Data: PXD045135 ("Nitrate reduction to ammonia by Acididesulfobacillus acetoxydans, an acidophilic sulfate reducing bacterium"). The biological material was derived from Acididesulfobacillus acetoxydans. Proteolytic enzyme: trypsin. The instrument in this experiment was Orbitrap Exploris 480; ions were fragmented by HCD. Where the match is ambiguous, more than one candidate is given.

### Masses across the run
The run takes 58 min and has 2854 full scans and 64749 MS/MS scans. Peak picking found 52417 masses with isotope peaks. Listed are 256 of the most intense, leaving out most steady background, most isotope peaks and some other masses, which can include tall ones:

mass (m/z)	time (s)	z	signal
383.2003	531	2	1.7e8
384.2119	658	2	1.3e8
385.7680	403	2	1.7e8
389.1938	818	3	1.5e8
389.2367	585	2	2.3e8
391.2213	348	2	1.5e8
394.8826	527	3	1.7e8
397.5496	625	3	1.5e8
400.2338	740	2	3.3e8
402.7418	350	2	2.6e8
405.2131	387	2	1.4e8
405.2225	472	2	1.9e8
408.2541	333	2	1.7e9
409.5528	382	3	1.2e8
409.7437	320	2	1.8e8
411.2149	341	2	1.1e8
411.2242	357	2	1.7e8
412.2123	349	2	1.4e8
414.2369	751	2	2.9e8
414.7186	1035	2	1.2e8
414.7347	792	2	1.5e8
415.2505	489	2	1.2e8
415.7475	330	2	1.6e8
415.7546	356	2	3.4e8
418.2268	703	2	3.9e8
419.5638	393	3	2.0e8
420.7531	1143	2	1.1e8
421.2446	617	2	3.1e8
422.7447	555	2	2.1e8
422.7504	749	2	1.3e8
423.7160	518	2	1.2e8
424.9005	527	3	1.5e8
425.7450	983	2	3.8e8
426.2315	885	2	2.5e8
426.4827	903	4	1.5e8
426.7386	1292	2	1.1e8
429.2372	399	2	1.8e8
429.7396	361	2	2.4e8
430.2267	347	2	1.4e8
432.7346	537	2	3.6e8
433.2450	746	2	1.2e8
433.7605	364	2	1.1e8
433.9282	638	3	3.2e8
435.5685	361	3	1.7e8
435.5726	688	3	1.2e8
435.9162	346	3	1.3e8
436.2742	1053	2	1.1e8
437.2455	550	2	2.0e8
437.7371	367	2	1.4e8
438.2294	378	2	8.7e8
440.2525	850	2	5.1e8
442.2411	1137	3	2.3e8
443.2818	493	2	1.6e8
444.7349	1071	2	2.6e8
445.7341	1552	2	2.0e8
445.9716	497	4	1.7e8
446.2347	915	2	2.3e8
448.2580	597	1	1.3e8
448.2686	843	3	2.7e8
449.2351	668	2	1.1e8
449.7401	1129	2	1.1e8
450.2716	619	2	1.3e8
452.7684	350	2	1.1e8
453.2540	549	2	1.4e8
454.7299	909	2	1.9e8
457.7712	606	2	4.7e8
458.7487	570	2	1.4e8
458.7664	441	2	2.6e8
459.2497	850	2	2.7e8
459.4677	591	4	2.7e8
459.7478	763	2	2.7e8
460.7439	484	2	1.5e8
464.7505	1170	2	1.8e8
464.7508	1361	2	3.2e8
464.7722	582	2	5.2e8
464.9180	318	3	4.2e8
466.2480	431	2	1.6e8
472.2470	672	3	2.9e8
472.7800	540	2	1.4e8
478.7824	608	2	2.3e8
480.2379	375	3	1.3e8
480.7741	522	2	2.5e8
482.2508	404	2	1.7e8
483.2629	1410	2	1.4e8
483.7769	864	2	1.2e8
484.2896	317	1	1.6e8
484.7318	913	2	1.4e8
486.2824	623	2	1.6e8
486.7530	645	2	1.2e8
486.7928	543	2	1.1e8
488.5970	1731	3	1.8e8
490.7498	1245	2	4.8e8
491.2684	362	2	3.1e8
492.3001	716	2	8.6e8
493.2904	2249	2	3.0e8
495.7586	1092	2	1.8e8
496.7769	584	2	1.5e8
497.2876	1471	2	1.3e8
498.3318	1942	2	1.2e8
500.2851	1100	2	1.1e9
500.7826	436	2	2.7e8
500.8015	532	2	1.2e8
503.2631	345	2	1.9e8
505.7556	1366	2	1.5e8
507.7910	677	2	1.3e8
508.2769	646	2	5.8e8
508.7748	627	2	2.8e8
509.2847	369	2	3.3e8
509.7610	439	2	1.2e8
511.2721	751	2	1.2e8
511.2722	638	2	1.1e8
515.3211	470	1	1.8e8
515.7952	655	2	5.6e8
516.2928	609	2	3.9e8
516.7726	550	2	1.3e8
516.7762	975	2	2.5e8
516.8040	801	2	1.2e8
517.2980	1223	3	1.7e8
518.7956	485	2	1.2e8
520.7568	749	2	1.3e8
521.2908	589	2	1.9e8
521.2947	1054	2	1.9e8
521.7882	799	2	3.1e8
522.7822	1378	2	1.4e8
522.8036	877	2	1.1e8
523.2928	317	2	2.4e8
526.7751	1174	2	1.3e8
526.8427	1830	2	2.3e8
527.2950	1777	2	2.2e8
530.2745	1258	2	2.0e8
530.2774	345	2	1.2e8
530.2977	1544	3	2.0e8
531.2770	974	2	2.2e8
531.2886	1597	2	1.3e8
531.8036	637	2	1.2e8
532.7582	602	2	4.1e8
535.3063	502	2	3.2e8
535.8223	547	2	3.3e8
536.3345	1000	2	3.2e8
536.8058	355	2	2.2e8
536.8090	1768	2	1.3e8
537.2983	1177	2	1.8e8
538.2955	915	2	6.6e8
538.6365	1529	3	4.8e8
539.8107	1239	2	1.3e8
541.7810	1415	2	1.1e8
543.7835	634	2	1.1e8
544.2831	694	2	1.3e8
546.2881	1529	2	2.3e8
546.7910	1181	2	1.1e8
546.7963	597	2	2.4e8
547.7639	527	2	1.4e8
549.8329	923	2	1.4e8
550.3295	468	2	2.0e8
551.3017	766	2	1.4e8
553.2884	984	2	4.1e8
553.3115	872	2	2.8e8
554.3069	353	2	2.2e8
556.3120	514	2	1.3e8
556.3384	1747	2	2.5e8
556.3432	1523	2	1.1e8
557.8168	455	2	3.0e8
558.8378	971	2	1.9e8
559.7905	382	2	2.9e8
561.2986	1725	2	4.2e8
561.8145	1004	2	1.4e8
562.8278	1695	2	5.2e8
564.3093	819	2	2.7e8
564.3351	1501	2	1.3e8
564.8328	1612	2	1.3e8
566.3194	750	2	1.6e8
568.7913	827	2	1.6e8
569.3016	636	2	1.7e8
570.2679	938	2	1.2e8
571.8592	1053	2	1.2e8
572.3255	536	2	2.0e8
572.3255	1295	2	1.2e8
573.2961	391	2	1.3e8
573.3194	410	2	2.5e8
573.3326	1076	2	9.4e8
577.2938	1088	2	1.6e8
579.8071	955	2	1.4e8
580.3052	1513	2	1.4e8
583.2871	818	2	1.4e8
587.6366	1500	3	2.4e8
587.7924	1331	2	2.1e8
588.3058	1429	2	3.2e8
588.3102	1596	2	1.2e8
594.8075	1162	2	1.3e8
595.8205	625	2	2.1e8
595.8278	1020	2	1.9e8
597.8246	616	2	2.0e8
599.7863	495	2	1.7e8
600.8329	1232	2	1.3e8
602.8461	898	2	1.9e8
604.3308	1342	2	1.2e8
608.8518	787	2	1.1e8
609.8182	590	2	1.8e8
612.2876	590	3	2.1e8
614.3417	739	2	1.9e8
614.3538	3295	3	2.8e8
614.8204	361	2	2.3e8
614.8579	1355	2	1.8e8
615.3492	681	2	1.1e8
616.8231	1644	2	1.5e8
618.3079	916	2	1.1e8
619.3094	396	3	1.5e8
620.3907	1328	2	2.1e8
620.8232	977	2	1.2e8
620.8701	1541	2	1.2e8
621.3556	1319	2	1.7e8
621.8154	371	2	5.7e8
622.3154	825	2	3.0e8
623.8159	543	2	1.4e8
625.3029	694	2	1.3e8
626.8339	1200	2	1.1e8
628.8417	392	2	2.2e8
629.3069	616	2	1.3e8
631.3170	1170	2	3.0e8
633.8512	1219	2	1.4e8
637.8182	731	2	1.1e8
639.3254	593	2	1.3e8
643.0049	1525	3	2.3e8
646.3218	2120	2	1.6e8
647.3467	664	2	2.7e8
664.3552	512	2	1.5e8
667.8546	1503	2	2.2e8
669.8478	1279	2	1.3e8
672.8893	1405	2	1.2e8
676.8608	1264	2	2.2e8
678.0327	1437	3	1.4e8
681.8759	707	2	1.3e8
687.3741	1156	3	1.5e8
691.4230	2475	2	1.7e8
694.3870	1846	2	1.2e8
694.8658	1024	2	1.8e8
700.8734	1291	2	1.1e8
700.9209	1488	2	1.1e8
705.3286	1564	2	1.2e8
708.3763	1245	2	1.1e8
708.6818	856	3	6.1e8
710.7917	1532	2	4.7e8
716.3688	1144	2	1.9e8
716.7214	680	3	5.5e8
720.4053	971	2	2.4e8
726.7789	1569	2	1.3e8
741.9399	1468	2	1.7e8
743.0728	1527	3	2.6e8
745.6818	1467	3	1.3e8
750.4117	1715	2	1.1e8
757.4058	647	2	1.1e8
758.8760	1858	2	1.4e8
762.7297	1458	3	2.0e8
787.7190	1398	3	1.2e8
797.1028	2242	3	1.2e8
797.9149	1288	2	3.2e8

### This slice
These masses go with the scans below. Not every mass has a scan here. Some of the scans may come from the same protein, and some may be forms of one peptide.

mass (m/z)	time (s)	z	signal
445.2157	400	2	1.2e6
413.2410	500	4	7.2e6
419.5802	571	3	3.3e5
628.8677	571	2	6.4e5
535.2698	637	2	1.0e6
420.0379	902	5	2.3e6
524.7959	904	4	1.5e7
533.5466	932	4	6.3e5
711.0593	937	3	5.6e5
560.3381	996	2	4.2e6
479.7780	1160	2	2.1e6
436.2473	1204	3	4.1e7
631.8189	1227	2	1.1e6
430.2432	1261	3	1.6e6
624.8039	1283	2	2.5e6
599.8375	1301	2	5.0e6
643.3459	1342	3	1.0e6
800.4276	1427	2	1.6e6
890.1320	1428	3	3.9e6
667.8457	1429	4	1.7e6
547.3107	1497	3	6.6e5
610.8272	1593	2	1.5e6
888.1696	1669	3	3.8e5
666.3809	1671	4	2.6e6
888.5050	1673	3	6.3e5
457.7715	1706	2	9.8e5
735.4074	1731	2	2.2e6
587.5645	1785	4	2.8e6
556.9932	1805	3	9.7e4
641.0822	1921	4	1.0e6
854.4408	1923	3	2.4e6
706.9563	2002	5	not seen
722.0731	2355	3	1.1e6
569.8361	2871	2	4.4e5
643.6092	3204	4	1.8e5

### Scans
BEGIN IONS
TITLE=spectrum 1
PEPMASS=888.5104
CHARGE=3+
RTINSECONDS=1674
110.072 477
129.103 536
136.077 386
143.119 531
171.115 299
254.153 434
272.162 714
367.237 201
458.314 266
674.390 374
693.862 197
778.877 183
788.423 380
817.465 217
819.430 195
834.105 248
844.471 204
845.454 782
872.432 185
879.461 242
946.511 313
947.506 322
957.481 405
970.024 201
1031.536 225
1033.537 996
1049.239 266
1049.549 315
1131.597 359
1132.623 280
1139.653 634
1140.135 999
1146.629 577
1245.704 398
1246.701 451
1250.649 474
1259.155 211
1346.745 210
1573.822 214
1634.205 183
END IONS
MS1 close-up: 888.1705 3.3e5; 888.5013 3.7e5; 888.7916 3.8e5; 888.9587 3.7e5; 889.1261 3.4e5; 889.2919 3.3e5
Interpreted peaks: 788.42 is y8, 845.45 is y9, 946.51 is y10, 1033.54 is y11, 1146.63 is y12, 1245.70 is y13, 1346.75 is y14, 970.02 is y19^2+, 1139.65 is y22^2+, 1246.70 is y24^2+, 171.12 is b2, 272.16 is b3, 129.10 is y1-18, 254.15 is b3-18, 367.24 is b4-18, 143.12 is a2, 110.07 is Imm-H, 947.51 is y10 isotope
Assignment: AVTLPLEHVDKITVLSTGGANTGLQK via the M+1 peak - 0.90
Protein: Flotillin, C-terminal domain protein (DEACI_0823, A0A8S0WWC2)

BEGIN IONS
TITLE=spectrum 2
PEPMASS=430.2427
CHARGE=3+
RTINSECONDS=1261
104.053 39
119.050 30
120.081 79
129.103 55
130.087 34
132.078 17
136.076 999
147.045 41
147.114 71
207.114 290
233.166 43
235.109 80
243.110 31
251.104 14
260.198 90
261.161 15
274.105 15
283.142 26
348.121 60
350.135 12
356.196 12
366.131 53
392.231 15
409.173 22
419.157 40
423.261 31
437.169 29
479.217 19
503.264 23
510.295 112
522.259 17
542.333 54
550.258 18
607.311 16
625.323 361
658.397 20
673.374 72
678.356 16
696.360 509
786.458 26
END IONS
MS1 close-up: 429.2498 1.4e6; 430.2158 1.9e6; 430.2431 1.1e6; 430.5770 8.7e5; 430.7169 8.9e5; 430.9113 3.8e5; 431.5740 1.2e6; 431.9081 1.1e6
Interpreted peaks: 147.11 is y1, 542.33 is y5, 673.37 is y6, 786.46 is y7, 261.16 is b2, 503.26 is b4, 129.10 is y1-18, 130.09 is y1-17, 233.17 is a2, 104.05 is Imm-M, 120.08 is Imm-F
Assignment: FINQIMLD[Dehydrated]GKK - 0.40
Protein: Small ribosomal subunit protein uS7 (rpsG, A0A8S0XVA0), if the peptide is right

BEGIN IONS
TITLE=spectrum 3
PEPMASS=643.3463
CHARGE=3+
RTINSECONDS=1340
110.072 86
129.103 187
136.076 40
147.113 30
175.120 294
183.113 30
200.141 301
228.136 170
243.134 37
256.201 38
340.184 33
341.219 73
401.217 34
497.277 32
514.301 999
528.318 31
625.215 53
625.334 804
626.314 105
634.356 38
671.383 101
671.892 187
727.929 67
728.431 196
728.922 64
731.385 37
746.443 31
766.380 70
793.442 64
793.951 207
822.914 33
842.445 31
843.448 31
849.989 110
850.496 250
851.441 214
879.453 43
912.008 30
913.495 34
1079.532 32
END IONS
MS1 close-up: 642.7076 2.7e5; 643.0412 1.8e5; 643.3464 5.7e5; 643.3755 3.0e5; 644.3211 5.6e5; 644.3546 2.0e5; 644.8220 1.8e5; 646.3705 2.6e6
Interpreted peaks: none made
Assignment: no confident match

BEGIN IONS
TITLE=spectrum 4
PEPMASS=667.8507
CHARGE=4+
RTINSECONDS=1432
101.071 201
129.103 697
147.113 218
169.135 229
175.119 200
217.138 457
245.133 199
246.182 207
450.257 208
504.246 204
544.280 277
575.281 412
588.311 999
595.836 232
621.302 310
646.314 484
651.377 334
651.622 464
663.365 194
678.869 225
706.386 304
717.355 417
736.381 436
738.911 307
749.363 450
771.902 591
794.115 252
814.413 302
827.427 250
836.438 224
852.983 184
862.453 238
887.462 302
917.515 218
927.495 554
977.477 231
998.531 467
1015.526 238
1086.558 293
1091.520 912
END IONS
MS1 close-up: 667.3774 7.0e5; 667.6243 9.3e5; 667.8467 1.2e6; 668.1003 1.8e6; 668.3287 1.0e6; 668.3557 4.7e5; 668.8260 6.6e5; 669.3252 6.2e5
Interpreted peaks: 175.12 is y1, 504.25 is y4, 575.28 is y5, 646.31 is y6, 717.36 is y7, 887.46 is y9, 1015.53 is y10, 1086.56 is y11, 678.87 is y14^2+, 736.38 is y15^2+, 771.90 is y16^2+, 814.41 is b8, 927.50 is b9, 998.53 is b10, 827.43 is b17^2+, 862.45 is y18-18^2+, 101.07 is Imm-Q
Assignment: AEALRSEGLAQADAAKAQGLAAAEAER - 0.99
Protein: Flotillin, C-terminal domain protein (DEACI_0823, A0A8S0WWC2)
Another precursor seems to contribute: LMNDLQESVMR, charge 2, m/z 668.32; its peaks: 245.13 is b2, 621.30 is y5, 749.36 is y6, 977.48 is y8, 1091.52 is y9

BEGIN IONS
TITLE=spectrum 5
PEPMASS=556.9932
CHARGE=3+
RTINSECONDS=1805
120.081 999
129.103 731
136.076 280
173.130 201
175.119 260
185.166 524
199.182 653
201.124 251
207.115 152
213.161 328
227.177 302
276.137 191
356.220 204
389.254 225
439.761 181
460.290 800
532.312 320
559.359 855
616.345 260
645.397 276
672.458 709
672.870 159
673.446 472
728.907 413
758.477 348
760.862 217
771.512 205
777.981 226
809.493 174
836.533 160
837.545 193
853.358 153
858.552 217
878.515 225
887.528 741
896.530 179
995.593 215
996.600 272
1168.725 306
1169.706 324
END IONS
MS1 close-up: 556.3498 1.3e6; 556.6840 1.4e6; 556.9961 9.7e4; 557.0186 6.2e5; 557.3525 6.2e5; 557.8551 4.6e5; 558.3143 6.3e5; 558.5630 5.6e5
Interpreted peaks: 728.91 is y13^2+, 213.16 is b2, 129.10 is y1-18, 996.60 is y9-18, 185.17 is a2
Assignment: VLLVDDEAGLRELVK - 0.60
Protein: Stage 0 sporulation protein A homolog (DEACI_1111, A0A8S0W296), if the peptide is right
Another precursor seems to contribute: LSGLKPNVSVLVATIR, charge 3, m/z 556.35; its peaks: 175.12 is y1, 201.12 is b2, 389.25 is y3, 460.29 is y4, 559.36 is y5, 771.51 is y7, 809.49 is b8, 995.59 is b10

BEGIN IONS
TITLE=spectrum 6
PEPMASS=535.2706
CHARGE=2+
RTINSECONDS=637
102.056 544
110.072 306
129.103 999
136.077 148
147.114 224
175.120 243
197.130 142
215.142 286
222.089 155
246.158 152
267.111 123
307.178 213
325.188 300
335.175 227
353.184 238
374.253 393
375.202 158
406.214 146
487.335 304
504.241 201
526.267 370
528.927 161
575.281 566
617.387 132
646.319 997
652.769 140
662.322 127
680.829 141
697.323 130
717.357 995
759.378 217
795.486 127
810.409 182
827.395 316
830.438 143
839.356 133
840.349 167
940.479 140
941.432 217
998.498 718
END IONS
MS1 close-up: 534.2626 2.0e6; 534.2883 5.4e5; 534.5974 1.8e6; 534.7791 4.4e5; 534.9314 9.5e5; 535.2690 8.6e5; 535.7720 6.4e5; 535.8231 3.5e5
Compared with scan 4, the neutral mass is about 1598.85 Da lighter. Recurring here: that scan's y1, y4, y5, y6 and y7.
Interpreted peaks: 175.12 is y1, 375.20 is y3, 504.24 is y4, 575.28 is y5, 646.32 is y6, 717.36 is y7, 830.44 is y8, 998.50 is y10, 353.18 is b4, 222.09 is b3-18, 335.18 is b4-18, 406.21 is b5-18, 325.19 is a4, 526.27 is precursor-18^2+, 102.06 is Imm-E
Assignment: AQ[Ammonia-loss]GLAAAEAER - 0.65
Protein: Flotillin, C-terminal domain protein (DEACI_0823, A0A8S0WWC2), if the peptide is right

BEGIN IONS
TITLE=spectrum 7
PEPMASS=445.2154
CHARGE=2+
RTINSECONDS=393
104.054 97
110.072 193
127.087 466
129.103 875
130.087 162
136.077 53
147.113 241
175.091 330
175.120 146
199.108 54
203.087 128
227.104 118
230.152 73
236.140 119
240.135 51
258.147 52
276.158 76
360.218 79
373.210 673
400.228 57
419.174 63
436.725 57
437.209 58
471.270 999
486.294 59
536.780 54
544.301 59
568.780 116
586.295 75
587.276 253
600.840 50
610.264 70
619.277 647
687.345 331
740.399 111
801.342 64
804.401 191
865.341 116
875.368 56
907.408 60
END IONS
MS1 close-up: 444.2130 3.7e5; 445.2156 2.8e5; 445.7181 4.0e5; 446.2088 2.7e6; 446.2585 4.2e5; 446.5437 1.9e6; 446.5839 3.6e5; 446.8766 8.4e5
Interpreted peaks: 175.12 is y1, 471.27 is y4, 236.14 is y4^2+, 586.30 is y5, 687.35 is y6, 203.09 is b2, 175.09 is a2, 104.05 is Imm-M
Assignment: AMTDPAQR - 0.95
Protein: Anti-sigma factor N-terminus (DEACI_0343, A0A8S0XAD8)

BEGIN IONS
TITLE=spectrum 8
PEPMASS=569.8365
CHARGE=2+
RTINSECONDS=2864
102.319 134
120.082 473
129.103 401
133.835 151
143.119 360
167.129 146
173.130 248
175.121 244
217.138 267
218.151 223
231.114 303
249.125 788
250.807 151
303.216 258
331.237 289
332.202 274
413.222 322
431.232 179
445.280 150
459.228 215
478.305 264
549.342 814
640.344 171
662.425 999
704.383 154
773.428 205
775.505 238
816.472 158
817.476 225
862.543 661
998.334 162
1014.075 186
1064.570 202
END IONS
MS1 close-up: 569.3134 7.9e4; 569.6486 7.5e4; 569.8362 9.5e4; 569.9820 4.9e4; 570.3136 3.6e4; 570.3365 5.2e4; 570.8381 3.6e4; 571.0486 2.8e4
Interpreted peaks: 218.15 is y2, 331.24 is y3, 478.31 is y4, 549.34 is y5, 662.43 is y6, 775.51 is y7, 862.54 is y8, 129.10 is y1-18, 459.23 is b4-18, 249.13 is a2, 445.28 is internal LLAF, 120.08 is Imm-F
Assignment: EFSLLAFLAK - 0.90
Protein: Stage 0 sporulation protein A homolog (DEACI_1111, A0A8S0W296)

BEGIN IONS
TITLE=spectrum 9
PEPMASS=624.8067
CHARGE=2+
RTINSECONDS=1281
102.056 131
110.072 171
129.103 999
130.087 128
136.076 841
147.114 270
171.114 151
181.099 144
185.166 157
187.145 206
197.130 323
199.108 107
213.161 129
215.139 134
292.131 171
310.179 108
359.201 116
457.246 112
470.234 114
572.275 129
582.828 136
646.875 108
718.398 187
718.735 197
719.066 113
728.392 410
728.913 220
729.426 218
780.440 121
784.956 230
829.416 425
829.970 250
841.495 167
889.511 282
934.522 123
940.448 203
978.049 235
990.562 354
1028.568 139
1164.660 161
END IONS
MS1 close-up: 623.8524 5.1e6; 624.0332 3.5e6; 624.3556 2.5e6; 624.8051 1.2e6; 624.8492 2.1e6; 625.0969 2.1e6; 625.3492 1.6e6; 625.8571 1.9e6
Interpreted peaks: 147.11 is y1, 310.18 is y2, 457.25 is y3, 572.28 is y4, 829.42 is y7, 292.13 is b3, 129.10 is y1-18, 130.09 is y1-17, 940.45 is y8-17, 470.23 is y8-18^2+, 136.08 is Imm-Y
Assignment: AGYQTGVDFYK - 0.90
Protein: 4-hydroxy-2-oxovalerate aldolase (DEACI_1575, A0A8S0WFD0)

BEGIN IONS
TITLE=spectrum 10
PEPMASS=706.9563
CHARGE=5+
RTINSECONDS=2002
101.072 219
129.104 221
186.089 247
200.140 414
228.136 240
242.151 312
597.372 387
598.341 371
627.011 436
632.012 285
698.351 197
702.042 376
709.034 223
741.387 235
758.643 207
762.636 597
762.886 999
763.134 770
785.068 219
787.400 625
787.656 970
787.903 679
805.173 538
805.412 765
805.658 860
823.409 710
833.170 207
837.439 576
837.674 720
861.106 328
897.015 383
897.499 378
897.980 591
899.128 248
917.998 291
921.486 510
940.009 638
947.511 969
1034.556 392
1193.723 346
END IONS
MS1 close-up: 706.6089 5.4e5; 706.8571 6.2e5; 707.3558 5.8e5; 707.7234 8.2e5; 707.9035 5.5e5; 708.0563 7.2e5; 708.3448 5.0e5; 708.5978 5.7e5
Interpreted peaks: none made
Assignment: no peptide assigned

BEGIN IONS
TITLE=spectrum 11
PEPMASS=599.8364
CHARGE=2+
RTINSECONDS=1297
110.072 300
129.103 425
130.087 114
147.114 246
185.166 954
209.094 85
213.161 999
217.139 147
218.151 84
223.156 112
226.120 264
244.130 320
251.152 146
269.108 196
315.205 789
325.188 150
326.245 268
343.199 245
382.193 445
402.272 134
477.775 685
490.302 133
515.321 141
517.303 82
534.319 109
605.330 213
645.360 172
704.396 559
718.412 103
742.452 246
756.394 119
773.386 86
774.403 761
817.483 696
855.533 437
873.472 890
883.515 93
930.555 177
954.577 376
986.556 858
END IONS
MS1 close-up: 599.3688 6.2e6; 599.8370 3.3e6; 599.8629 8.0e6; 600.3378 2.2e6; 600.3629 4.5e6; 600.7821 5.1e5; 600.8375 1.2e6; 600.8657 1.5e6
Interpreted peaks: 490.30 is y4, 605.33 is y5, 704.40 is y6, 817.48 is y7, 477.78 is y8^2+, 534.32 is y9^2+, 382.19 is b3, 217.14 is a2, 110.07 is Imm-H
Assignment: MIHLVDTTLR - 0.99
Protein: 4-hydroxy-2-oxovalerate aldolase (DEACI_1575, A0A8S0WFD0)
Another precursor seems to contribute: VLLVEQDGVVK, charge 2, m/z 599.86; its peaks: 147.11 is y1, 213.16 is b2, 326.25 is b3, 402.27 is y4, 517.30 is y5, 645.36 is y6, 774.40 is y7, 873.47 is y8, 986.56 is y9

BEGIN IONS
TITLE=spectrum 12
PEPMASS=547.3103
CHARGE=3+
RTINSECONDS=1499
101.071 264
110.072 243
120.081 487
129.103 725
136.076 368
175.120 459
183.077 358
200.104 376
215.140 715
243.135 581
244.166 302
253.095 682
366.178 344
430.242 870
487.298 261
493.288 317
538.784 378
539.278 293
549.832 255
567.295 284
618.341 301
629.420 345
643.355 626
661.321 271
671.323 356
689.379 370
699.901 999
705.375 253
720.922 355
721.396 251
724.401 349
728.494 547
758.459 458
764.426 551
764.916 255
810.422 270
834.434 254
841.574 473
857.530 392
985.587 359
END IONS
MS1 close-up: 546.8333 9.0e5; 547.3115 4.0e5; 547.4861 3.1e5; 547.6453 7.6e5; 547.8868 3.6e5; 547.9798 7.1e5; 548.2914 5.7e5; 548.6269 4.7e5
Interpreted peaks: 175.12 is y1, 758.46 is y6, 857.53 is y7, 985.59 is y8, 493.29 is y8^2+, 549.83 is y9^2+, 720.92 is y12^2+, 200.10 is b2, 183.08 is b2-17, 724.40 is b13-18^2+, 101.07 is Imm-Q
Assignment: AQNDLLQVQVDKLR - 0.90
Protein: Septum formation initiator (DEACI_0196, A0A8S0Y4E2)

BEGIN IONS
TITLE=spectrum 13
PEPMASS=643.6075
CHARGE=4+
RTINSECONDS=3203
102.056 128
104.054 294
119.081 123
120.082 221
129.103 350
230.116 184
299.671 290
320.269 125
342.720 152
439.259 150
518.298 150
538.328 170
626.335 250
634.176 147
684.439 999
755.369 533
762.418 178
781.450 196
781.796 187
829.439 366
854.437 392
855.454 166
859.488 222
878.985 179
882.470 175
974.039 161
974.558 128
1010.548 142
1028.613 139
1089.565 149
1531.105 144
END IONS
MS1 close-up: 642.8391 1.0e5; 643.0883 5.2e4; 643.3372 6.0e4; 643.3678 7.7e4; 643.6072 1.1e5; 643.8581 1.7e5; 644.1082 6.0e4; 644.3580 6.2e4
Interpreted peaks: 684.44 is y6, 342.72 is y6^2+, 859.49 is y15^2+, 626.34 is b6, 755.37 is b7, 854.44 is b8, 829.44 is b15^2+, 878.99 is b16^2+, 129.10 is y1-18, 439.26 is internal PVLE, 538.33 is internal PVLEV, 102.06 is Imm-E, 104.05 is Imm-M, 120.08 is Imm-F
Assignment: TGRDPVEVFETALKNVMPVLEVK - 0.60
Protein: Small ribosomal subunit protein uS7 (rpsG, A0A8S0XVA0), if the peptide is right

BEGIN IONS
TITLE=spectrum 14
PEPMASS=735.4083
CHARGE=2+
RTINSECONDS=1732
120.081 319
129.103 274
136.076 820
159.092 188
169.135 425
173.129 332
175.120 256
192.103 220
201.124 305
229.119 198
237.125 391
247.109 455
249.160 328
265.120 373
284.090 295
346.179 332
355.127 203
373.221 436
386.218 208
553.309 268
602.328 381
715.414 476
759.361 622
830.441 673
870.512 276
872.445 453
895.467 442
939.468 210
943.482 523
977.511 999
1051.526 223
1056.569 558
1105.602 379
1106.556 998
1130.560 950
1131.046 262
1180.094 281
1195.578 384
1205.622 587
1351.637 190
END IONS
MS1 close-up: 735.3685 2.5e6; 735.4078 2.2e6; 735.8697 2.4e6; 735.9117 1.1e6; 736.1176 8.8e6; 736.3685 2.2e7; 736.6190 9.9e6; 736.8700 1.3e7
Interpreted peaks: 175.12 is y1, 386.22 is y3, 759.36 is y7, 872.45 is y8, 943.48 is y9, 1056.57 is y10, 201.12 is b2, 173.13 is a2
Assignment: SLGGVLALGQGMPNR - 0.90
Protein: Anti-sigma factor N-terminus (DEACI_0343, A0A8S0XAD8)
Another precursor seems to contribute: YTVEFDLTQPTR, charge 2, m/z 735.37; its peaks: 265.12 is b2, 373.22 is y3, 602.33 is y5, 715.41 is y6, 830.44 is y7, 977.51 is y8, 1106.56 is y9, 1205.62 is y10

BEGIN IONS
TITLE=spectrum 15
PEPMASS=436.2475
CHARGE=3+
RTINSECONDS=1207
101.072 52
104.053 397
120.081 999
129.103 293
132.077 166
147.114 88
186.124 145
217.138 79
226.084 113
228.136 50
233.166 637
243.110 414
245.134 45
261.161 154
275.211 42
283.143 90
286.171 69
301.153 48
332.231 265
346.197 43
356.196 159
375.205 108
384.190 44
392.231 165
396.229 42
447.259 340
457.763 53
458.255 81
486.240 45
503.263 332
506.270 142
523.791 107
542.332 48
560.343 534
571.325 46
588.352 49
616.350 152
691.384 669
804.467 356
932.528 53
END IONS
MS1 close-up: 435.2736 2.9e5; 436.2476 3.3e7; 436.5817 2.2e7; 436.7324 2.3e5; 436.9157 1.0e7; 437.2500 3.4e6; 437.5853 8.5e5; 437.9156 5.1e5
Interpreted peaks: 147.11 is y1, 275.21 is y2, 332.23 is y3, 447.26 is y4, 560.34 is y5, 691.38 is y6, 346.20 is y6^2+, 804.47 is y7, 932.53 is y8, 523.79 is y9^2+, 261.16 is b2, 375.21 is b3, 503.26 is b4, 616.35 is b5, 129.10 is y1-18, 542.33 is y5-18, 457.76 is y8-18^2+, 458.26 is y8-17^2+, 571.33 is y10-18^2+, 486.24 is b4-17, 233.17 is a2, 588.35 is a5, 186.12 is internal GK, 217.14 is internal IM-28, 228.14 is internal IN, 243.11 is internal NQ, 245.13 is internal IM, 301.15 is internal DGK, 356.20 is internal INQ, 101.07 is Imm-Q, 104.05 is Imm-M, 120.08 is Imm-F
Assignment: FINQIMLDGKK - 0.99
Protein: Small ribosomal subunit protein uS7 (rpsG, A0A8S0XVA0)

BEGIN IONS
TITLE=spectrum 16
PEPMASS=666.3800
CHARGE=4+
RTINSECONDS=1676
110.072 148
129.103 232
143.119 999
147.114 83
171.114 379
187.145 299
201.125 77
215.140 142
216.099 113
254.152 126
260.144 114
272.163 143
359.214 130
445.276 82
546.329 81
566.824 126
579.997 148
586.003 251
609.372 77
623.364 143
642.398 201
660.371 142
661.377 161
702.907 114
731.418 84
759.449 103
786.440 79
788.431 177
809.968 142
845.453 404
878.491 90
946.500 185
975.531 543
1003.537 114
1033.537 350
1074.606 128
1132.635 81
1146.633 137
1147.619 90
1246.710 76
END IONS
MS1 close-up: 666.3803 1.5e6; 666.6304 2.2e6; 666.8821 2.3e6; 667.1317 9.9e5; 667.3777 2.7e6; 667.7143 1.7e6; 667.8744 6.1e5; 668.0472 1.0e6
Interpreted peaks: 147.11 is y1, 445.28 is y4, 546.33 is y5, 660.37 is y6, 731.42 is y7, 788.43 is y8, 845.45 is y9, 946.50 is y10, 1033.54 is y11, 1146.63 is y12, 1246.71 is y24^2+, 171.11 is b2, 272.16 is b3, 129.10 is y1-18, 254.15 is b3-18, 143.12 is a2, 187.15 is internal TL-28, 201.13 is internal VT, 215.14 is internal TL, 216.10 is internal NT, 110.07 is Imm-H
Assignment: AVTLPLEHVDKITVLSTGGANTGLQK - 0.90
Protein: Flotillin, C-terminal domain protein (DEACI_0823, A0A8S0WWC2)

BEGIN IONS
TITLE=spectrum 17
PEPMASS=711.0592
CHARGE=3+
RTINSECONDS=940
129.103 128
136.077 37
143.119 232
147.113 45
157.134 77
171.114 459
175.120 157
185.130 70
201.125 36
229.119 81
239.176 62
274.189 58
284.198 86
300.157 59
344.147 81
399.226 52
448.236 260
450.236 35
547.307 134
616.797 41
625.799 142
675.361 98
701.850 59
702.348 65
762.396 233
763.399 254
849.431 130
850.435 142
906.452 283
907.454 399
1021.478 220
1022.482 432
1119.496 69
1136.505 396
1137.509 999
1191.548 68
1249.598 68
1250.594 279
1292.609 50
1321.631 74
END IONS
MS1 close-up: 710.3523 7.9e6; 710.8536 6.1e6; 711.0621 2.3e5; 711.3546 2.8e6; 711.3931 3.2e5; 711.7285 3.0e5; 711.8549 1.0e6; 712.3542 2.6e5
Interpreted peaks: 147.11 is y1, 171.11 is b2, 129.10 is y1-18, 143.12 is a2
Assignment: VATHVTEADIAEQHIGIAKK - 0.60
Protein: 4-hydroxy-2-oxovalerate aldolase (DEACI_1575, A0A8S0WFD0), if the peptide is right

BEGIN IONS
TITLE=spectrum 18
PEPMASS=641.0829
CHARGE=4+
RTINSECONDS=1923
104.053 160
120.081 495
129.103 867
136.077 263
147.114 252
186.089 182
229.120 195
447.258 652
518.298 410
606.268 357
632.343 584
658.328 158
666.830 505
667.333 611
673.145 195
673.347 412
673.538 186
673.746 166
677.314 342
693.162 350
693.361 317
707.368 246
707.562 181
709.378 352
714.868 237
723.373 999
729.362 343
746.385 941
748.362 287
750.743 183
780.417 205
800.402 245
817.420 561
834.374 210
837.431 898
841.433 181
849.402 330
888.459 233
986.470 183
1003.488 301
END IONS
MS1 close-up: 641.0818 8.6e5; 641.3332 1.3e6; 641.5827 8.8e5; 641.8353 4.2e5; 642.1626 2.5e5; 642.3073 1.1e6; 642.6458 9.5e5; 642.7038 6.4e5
Interpreted peaks: 147.11 is y1, 447.26 is y5, 518.30 is y6, 632.34 is y7, 746.39 is y8, 817.42 is y9, 888.46 is y10, 1003.49 is y11, 834.37 is b7, 666.83 is b12^2+, 723.37 is b13^2+, 837.43 is b15^2+, 129.10 is y1-18, 729.36 is y8-17, 800.40 is y9-17, 986.47 is y11-17, 658.33 is b12-17^2+, 714.87 is b13-17^2+, 186.09 is internal AN, 229.12 is internal LD, 104.05 is Imm-M, 667.33 is b12^2+ isotope
Assignment: SEKTMQEKLAGELLDAANNAGGSVK - 0.90
Protein: Small ribosomal subunit protein uS7 (rpsG, A0A8S0XVA0)

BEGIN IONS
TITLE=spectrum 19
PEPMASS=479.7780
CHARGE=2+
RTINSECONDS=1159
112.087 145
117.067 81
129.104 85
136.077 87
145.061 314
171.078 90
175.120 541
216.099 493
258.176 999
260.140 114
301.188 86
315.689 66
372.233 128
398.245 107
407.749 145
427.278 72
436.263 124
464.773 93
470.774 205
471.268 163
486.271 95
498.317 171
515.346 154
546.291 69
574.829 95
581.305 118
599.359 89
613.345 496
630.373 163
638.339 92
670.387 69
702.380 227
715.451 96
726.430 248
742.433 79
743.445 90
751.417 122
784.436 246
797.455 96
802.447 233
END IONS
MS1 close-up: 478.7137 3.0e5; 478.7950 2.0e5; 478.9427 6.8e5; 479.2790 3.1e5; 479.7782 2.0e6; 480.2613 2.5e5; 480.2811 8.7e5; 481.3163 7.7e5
Interpreted peaks: 175.12 is y1, 515.35 is y4, 258.18 is y4^2+, 630.37 is y5, 315.69 is y5^2+, 372.23 is y6^2+, 407.75 is y7^2+, 436.26 is y8^2+, 145.06 is b2, 216.10 is b3, 784.44 is b8, 427.28 is y3-17, 498.32 is y4-17, 613.35 is y5-17, 726.43 is y6-17, 117.07 is a2, 470.77 is precursor-18^2+, 471.27 is precursor-17^2+, 112.09 is Imm-R-17
Assignment: SGALDALRR - 0.99
Protein: 6,7-dimethyl-8-ribityllumazine synthase (ribH, A0A8S0WZ77)

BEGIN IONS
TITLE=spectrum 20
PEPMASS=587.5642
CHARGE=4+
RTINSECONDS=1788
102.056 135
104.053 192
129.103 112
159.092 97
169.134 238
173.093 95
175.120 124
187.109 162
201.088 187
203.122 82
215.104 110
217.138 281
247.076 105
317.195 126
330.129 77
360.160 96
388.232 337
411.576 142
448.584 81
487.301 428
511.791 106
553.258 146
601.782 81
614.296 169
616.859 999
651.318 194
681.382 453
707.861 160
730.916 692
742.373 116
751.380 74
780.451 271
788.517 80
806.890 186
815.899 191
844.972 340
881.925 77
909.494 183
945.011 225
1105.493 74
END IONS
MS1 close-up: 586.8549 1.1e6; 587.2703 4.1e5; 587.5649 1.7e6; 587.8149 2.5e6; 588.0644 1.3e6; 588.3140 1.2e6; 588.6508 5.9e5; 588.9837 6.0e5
Interpreted peaks: 175.12 is y1, 511.79 is y8^2+, 616.86 is y10^2+, 411.58 is y10^3+, 681.38 is y11^2+, 730.92 is y12^2+, 780.45 is y13^2+, 844.97 is y14^2+, 909.49 is y15^2+, 945.01 is y16^2+, 360.16 is b3, 217.14 is a2, 173.09 is internal AE-28, 187.11 is internal DV-28, 201.09 is internal AE, 215.10 is internal DV, 247.08 is internal MD, 330.13 is internal AEE, 102.06 is Imm-E, 104.05 is Imm-M
Assignment: IMDVAEEVVEPIMHRPQVVR - 0.99
Protein: 4-hydroxy-2-oxovalerate aldolase (DEACI_1575, A0A8S0WFD0)

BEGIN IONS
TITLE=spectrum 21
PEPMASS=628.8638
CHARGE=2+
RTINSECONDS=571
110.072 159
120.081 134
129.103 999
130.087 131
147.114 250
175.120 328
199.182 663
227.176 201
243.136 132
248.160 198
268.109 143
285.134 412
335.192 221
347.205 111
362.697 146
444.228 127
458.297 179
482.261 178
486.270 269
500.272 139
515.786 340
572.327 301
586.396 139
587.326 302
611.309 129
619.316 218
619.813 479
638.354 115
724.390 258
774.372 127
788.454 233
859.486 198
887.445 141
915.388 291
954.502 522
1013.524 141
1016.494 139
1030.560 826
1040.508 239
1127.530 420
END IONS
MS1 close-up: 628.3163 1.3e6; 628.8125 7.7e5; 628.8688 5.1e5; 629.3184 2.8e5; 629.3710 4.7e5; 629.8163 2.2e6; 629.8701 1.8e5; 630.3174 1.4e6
Interpreted peaks: 147.11 is y1, 248.16 is y2, 458.30 is y4, 586.40 is y5, 788.45 is y7, 859.49 is y8, 1030.56 is y10, 515.79 is y10^2+, 572.33 is y11^2+, 227.18 is b2, 129.10 is y1-18, 130.09 is y1-17, 1013.52 is y10-17, 199.18 is a2
Assignment: ILGNASDKPLTK - 0.90
Protein: Anti-sigma factor N-terminus (DEACI_0343, A0A8S0XAD8)
Another precursor seems to contribute: KSSEDAGVFSTK, charge 2, m/z 628.32; its peaks: 335.19 is y3, 482.26 is y4, 638.35 is y6, 774.37 is b8, 1127.53 is y11

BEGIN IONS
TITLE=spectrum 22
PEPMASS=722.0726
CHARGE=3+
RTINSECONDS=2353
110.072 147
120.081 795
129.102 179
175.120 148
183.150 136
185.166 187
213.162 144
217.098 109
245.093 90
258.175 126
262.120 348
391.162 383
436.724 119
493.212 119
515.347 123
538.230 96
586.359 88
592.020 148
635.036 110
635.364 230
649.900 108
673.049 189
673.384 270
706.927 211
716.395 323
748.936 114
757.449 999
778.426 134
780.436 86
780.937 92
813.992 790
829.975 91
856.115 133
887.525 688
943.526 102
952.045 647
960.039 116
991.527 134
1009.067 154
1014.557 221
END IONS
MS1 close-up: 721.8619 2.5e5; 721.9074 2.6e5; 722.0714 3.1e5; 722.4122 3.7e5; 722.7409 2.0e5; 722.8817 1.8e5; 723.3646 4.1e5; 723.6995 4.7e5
Compared with scan 19, the neutral mass is about 1205.65 Da heavier. Shared peaks include that scan's y1, y4 and y4^2+.
Interpreted peaks: 175.12 is y1, 515.35 is y4, 258.18 is y4^2+, 649.90 is y12^2+, 706.93 is y13^2+, 757.45 is y14^2+, 813.99 is y15^2+, 887.53 is y16^2+, 592.02 is y16^3+, 952.05 is y17^2+, 635.04 is y17^3+, 1009.07 is y18^2+, 673.05 is y18^3+, 262.12 is b2, 391.16 is b3, 538.23 is b4, 748.94 is y14-17^2+, 943.53 is y17-17^2+, 245.09 is b2-17, 716.40 is precursor-17^3+, 185.17 is internal LV-28, 213.16 is internal LV, 120.08 is Imm-F, 673.38 is y18^3+ isotope
Assignment: FNEFITNKLVSGALDALRR - 0.99
Protein: 6,7-dimethyl-8-ribityllumazine synthase (ribH, A0A8S0WZ77)

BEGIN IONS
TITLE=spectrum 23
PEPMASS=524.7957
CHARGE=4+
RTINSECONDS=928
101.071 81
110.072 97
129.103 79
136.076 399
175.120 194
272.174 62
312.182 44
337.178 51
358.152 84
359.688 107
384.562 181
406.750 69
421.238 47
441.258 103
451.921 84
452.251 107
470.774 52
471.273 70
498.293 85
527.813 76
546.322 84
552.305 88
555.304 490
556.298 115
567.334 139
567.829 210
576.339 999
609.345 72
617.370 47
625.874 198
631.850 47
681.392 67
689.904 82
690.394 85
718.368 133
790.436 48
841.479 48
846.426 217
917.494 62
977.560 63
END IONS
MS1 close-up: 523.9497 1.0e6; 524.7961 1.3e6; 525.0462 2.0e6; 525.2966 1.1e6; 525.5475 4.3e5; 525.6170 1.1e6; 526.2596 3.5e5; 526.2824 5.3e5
Interpreted peaks: 175.12 is y1, 406.75 is y6^2+, 471.27 is y7^2+, 527.81 is y8^2+, 576.34 is y9^2+, 384.56 is y9^3+, 625.87 is y10^2+, 689.90 is y11^2+, 441.26 is b5, 555.30 is b6, 718.37 is b7, 359.69 is b7^2+, 846.43 is b8, 567.33 is y9-18^2+, 567.83 is y9-17^2+, 681.39 is y11-17^2+, 101.07 is Imm-Q, 136.08 is Imm-Y
Assignment: RVGGANYQVPIEVRPERR - 0.99
Protein: Small ribosomal subunit protein uS7 (rpsG, A0A8S0XVA0)

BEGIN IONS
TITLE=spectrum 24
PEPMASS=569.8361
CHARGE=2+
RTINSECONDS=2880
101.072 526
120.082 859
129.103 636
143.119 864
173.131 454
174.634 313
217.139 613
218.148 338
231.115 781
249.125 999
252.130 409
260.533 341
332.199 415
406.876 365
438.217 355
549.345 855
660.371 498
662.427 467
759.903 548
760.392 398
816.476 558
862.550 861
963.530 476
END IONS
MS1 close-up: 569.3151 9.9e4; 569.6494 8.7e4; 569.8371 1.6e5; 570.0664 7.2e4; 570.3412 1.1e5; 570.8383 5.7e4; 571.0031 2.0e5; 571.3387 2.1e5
The same precursor as scan 8 and at about the same time. Recurring here: scan 8's y2, y5, y6 and y8.
Interpreted peaks: 218.15 is y2, 549.35 is y5, 662.43 is y6, 862.55 is y8, 129.10 is y1-18, 249.13 is a2, 332.20 is internal LAF, 120.08 is Imm-F
Assignment: EFSLLAFLAK - 0.90
Protein: Stage 0 sporulation protein A homolog (DEACI_1111, A0A8S0W296)

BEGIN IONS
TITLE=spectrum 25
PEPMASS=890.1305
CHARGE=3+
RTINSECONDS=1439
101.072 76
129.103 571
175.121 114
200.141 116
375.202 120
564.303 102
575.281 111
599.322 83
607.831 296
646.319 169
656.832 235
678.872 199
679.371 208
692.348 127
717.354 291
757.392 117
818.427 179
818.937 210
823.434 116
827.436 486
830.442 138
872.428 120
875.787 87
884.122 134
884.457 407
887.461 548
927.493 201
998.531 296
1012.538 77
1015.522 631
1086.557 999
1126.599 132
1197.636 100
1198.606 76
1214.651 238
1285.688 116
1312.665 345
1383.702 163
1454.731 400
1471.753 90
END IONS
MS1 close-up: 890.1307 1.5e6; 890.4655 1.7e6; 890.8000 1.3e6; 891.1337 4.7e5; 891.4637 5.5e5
The same neutral mass as scan 4, at another charge and at about the same time. The peaks in common include scan 4's y1, y5, y6, y7, y9, y10, y11 and y14^2+.
Interpreted peaks: 175.12 is y1, 375.20 is y3, 575.28 is y5, 646.32 is y6, 717.35 is y7, 830.44 is y8, 887.46 is y9, 1015.52 is y10, 1086.56 is y11, 1214.65 is y12, 607.83 is y12^2+, 1285.69 is y13, 678.87 is y14^2+, 1471.75 is y15, 823.43 is y25^3+, 757.39 is b7, 927.49 is b9, 998.53 is b10, 1126.60 is b11, 1197.64 is b12, 599.32 is b12^2+, 1312.67 is b13, 656.83 is b13^2+, 1383.70 is b14, 692.35 is b14^2+, 1454.73 is b15, 827.44 is b17^2+, 818.43 is b17-18^2+, 818.94 is b17-17^2+, 884.12 is precursor-18^3+, 884.46 is precursor-17^3+, 200.14 is internal AK, 101.07 is Imm-Q, 679.37 is y14^2+ isotope
Assignment: AEALRSEGLAQADAAKAQGLAAAEAER - 0.99
Protein: Flotillin, C-terminal domain protein (DEACI_0823, A0A8S0WWC2)

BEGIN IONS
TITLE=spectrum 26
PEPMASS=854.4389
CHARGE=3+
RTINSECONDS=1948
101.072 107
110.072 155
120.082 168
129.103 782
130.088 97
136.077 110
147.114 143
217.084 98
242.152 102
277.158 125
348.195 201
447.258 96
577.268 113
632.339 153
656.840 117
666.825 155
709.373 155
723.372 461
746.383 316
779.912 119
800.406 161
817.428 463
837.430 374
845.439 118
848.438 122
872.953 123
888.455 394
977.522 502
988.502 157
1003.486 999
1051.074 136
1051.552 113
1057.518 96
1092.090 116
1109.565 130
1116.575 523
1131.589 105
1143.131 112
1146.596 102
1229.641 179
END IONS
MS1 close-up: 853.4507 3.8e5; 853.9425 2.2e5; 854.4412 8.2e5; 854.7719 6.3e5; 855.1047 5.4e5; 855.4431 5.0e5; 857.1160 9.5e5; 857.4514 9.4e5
The same neutral mass as scan 18, at another charge and at about the same time. The peaks in common include that scan's b15^2+, y1, y5, y7, y8, y9, y10 and y11.
Interpreted peaks: 147.11 is y1, 447.26 is y5, 632.34 is y7, 746.38 is y8, 817.43 is y9, 888.46 is y10, 1003.49 is y11, 1116.58 is y12, 1229.64 is y13, 217.08 is b2, 577.27 is b5, 1146.60 is b10, 666.83 is b12^2+, 723.37 is b13^2+, 779.91 is b14^2+, 837.43 is b15^2+, 872.95 is b16^2+, 129.10 is y1-18, 130.09 is y1-17, 800.41 is y9-17, 848.44 is precursor-18^3+, 242.15 is internal LAG, 101.07 is Imm-Q
Assignment: SEKTMQEKLAGELLDAANNAGGSVK - 0.99
Protein: Small ribosomal subunit protein uS7 (rpsG, A0A8S0XVA0)

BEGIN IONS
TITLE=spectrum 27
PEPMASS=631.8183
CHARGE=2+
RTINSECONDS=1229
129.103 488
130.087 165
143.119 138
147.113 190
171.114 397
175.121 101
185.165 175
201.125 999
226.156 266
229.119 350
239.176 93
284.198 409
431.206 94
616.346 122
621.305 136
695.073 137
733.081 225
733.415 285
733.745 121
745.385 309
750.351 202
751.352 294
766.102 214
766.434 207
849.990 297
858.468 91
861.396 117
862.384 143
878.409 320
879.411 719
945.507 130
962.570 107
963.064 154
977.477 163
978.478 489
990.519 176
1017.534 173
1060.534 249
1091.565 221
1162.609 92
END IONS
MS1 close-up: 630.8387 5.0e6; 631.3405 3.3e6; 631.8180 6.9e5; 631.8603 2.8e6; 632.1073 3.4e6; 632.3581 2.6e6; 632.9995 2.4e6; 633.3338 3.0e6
Interpreted peaks: 175.12 is y1, 616.35 is y5, 745.39 is y6, 858.47 is y7, 945.51 is y8, 1060.53 is y9
Assignment: TTDSIEQAIER - 0.90
Protein: 6,7-dimethyl-8-ribityllumazine synthase (ribH, A0A8S0WZ77)

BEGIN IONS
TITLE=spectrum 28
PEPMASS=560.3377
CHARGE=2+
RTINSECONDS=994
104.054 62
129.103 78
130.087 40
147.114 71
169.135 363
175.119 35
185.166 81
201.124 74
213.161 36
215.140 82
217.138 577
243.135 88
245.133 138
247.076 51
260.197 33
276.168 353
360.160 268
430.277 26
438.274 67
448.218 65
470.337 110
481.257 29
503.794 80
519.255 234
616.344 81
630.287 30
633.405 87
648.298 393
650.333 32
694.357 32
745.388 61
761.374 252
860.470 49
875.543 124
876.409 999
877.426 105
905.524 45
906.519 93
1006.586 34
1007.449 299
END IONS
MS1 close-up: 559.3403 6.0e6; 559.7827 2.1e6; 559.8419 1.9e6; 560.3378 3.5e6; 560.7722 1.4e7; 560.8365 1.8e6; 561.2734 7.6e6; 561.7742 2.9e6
Interpreted peaks: 147.11 is y1, 260.20 is y2, 470.34 is y4, 633.41 is y5, 875.54 is y7, 438.27 is y7^2+, 1006.59 is y8, 503.79 is y8^2+, 245.13 is b2, 650.33 is b5, 860.47 is b7, 129.10 is y1-18, 130.09 is y1-17, 217.14 is a2, 104.05 is Imm-M
Assignment: LMNKYPLIK - 0.99
Protein: Control of competence regulator ComK, YlbF/YmcA (DEACI_0144, A0A8S0W1L7)
Another precursor seems to contribute: IMDIEAGDTR, charge 2, m/z 560.77; its peaks: 175.12 is y1, 276.17 is y2, 360.16 is b3, 448.22 is y4, 519.26 is y5, 648.30 is y6, 876.41 is y8, 1007.45 is y9

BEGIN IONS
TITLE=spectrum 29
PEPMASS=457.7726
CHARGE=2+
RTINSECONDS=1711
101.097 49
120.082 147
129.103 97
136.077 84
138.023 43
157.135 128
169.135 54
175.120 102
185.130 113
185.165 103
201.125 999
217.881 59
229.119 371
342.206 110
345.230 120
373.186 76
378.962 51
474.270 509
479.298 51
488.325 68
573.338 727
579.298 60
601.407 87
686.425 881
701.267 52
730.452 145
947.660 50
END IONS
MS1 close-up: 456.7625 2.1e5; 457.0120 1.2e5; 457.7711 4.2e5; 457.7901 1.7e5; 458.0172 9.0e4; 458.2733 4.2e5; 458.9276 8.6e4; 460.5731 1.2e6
Interpreted peaks: 175.12 is y1, 345.23 is y3, 474.27 is y4, 573.34 is y5, 686.43 is y6, 229.12 is b2, 342.21 is b3, 201.13 is a2
Assignment: DILVELGR - 0.99
Protein: 4-hydroxy-2-oxovalerate aldolase (DEACI_1575, A0A8S0WFD0)

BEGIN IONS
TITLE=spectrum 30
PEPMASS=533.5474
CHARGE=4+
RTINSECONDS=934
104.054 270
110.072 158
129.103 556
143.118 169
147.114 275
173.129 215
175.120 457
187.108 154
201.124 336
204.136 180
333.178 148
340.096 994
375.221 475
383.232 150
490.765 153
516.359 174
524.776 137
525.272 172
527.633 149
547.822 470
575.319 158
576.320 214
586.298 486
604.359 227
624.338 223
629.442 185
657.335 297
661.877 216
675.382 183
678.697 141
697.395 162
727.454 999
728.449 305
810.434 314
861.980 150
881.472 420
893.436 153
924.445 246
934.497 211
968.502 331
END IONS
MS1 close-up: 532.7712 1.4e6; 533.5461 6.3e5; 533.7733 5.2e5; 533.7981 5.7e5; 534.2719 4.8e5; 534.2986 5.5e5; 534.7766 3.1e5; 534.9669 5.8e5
Interpreted peaks: 147.11 is y1, 516.36 is y5, 629.44 is y6, 547.82 is y10^2+, 604.36 is y11^2+, 661.88 is y12^2+, 697.40 is y13^2+, 861.98 is y16^2+, 924.45 is b9, 129.10 is y1-18, 143.12 is a2, 110.07 is Imm-H
Assignment: VATHVTEADIAEQHIGIAKK - 0.90
Protein: 4-hydroxy-2-oxovalerate aldolase (DEACI_1575, A0A8S0WFD0)

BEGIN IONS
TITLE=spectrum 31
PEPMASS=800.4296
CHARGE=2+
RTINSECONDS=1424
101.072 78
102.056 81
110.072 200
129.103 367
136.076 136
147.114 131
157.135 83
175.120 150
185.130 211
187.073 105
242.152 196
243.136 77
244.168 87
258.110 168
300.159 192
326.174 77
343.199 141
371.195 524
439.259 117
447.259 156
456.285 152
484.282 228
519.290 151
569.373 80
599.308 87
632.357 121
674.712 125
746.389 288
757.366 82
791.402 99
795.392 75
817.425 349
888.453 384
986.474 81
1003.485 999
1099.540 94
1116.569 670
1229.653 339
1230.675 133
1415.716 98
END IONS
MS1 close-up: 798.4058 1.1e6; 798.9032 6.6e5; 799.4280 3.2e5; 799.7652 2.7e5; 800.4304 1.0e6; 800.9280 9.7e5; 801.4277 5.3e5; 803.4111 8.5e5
Against scan 26, this peptide measures about 961.45 Da lighter. Shared peaks include that scan's y1, y5, y8, y9, y10, y11, y12 and y13.
Interpreted peaks: 147.11 is y1, 447.26 is y5, 746.39 is y8, 817.43 is y9, 888.45 is y10, 1003.49 is y11, 1116.57 is y12, 1229.65 is y13, 1415.72 is y15, 185.13 is b2, 242.15 is b3, 371.20 is b4, 484.28 is b5, 129.10 is y1-18, 986.47 is y11-17, 1099.54 is y12-17, 157.14 is a2, 343.20 is a4, 456.29 is a5, 187.07 is internal GE, 243.14 is internal EL, 258.11 is internal AGE, 300.16 is internal GEL, 102.06 is Imm-E
Assignment: LAGELLDAANNAGGSVK - 0.99
Protein: Small ribosomal subunit protein uS7 (rpsG, A0A8S0XVA0)

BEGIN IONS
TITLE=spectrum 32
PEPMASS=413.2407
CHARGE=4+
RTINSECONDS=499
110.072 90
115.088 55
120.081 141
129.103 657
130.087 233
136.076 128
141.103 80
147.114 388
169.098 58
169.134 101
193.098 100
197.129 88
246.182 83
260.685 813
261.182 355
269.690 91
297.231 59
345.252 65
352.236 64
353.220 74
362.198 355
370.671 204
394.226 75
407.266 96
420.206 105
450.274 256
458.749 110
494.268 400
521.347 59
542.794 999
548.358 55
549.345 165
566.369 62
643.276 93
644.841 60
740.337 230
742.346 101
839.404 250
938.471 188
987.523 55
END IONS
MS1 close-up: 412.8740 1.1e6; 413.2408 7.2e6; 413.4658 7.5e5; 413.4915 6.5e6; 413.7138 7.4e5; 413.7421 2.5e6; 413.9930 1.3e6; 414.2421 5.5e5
Interpreted peaks: 147.11 is y1, 246.18 is y2, 345.25 is y3, 394.23 is y7^2+, 458.75 is y8^2+, 987.52 is y9, 494.27 is y9^2+, 542.79 is y10^2+, 362.20 is y10^3+, 566.37 is b5, 129.10 is y1-18, 130.09 is y1-17, 352.24 is b3-18, 353.22 is b3-17, 450.27 is b4-17, 548.36 is b5-18, 549.35 is b5-17, 644.84 is b12-17^2+, 141.10 is internal PA-28, 169.10 is internal PA, 169.13 is internal PV-28, 197.13 is internal PV
Assignment: QLKPVPAENRGDVVK - 0.99
Protein: Flotillin, C-terminal domain protein (DEACI_0823, A0A8S0WWC2)

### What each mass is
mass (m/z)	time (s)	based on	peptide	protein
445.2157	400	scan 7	AMTDPAQR	Anti-sigma factor N-terminus (A0A8S0XAD8)
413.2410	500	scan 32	QLKPVPAENRGDVVK	Flotillin, C-terminal domain protein (A0A8S0WWC2)
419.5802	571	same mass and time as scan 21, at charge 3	ILGNASDKPLTK	Anti-sigma factor N-terminus (A0A8S0XAD8)
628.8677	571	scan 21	ILGNASDKPLTK	Anti-sigma factor N-terminus (A0A8S0XAD8)
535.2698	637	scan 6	AQ[Ammonia-loss]GLAAAEAER (uncertain)	Flotillin, C-terminal domain protein (A0A8S0WWC2), if the peptide is right
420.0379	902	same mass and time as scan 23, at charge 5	RVGGANYQVPIEVRPERR	rpsG
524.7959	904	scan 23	RVGGANYQVPIEVRPERR	rpsG
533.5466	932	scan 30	VATHVTEADIAEQHIGIAKK	4-hydroxy-2-oxovalerate aldolase (A0A8S0WFD0)
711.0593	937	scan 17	VATHVTEADIAEQHIGIAKK (uncertain)	4-hydroxy-2-oxovalerate aldolase (A0A8S0WFD0), if the peptide is right
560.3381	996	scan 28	LMNKYPLIK	Control of competence regulator ComK, YlbF/YmcA (A0A8S0W1L7)
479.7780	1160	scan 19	SGALDALRR	ribH
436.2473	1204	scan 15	FINQIMLDGKK	rpsG
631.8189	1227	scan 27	TTDSIEQAIER	ribH
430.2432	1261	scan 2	FINQIMLD[Dehydrated]GKK (only a guess)	rpsG, if the peptide is right
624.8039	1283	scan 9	AGYQTGVDFYK	4-hydroxy-2-oxovalerate aldolase (A0A8S0WFD0)
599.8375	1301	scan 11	MIHLVDTTLR	4-hydroxy-2-oxovalerate aldolase (A0A8S0WFD0)
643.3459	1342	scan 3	no label	-
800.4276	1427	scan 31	LAGELLDAANNAGGSVK	rpsG
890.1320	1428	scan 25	AEALRSEGLAQADAAKAQGLAAAEAER	Flotillin, C-terminal domain protein (A0A8S0WWC2)
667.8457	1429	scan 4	AEALRSEGLAQADAAKAQGLAAAEAER	Flotillin, C-terminal domain protein (A0A8S0WWC2)
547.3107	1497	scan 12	AQNDLLQVQVDKLR	Septum formation initiator (A0A8S0Y4E2)
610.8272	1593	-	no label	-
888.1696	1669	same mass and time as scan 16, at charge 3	AVTLPLEHVDKITVLSTGGANTGLQK	Flotillin, C-terminal domain protein (A0A8S0WWC2)
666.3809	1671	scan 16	AVTLPLEHVDKITVLSTGGANTGLQK	Flotillin, C-terminal domain protein (A0A8S0WWC2)
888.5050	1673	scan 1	AVTLPLEHVDKITVLSTGGANTGLQK via the M+1 peak	Flotillin, C-terminal domain protein (A0A8S0WWC2)
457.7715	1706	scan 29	DILVELGR	4-hydroxy-2-oxovalerate aldolase (A0A8S0WFD0)
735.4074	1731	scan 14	SLGGVLALGQGMPNR	Anti-sigma factor N-terminus (A0A8S0XAD8)
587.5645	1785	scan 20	IMDVAEEVVEPIMHRPQVVR	4-hydroxy-2-oxovalerate aldolase (A0A8S0WFD0)
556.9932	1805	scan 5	VLLVDDEAGLRELVK (uncertain)	Stage 0 sporulation protein A homolog (A0A8S0W296), if the peptide is right
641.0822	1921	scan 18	SEKTMQEKLAGELLDAANNAGGSVK	rpsG
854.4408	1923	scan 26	SEKTMQEKLAGELLDAANNAGGSVK	rpsG
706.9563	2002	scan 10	no label	-
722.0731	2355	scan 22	FNEFITNKLVSGALDALRR	ribH
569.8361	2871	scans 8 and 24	EFSLLAFLAK	Stage 0 sporulation protein A homolog (A0A8S0W296)
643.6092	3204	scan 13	TGRDPVEVFETALKNVMPVLEVK (uncertain)	rpsG, if the peptide is right

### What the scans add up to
- Scans 1, 4, 16, 25 and 32: 3 peptides of Flotillin, C-terminal domain protein (DEACI_0823, A0A8S0WWC2). These scans cover residues 348-374, 424-449 and 479-493 of its 504 residues. Scan 6 may belong here too.
- Scans 7, 14 and 21: 3 peptides of Anti-sigma factor N-terminus (DEACI_0343, A0A8S0XAD8). These scans cover residues 241-248, 263-277 and 486-497 of its 561 residues.
- Scans 9, 11, 20, 29 and 30: 5 peptides of 4-hydroxy-2-oxovalerate aldolase (DEACI_1575, A0A8S0WFD0). These scans cover residues 6-15, 110-129, 245-275 and 307-314 of its 343 residues. Scan 17 may belong here too.
- Scans 15, 18, 23, 26 and 31: 4 peptides of Small ribosomal subunit protein uS7 (rpsG, A0A8S0XVA0). These scans cover residues 26-36, 79-96 and 112-136 of its 156 residues. Scans 2 and 13 may belong here too.
- Scans 19, 22 and 27: 3 peptides of 6,7-dimethyl-8-ribityllumazine synthase (ribH, A0A8S0WZ77). These scans cover residues 22-40 and 117-127 of its 158 residues.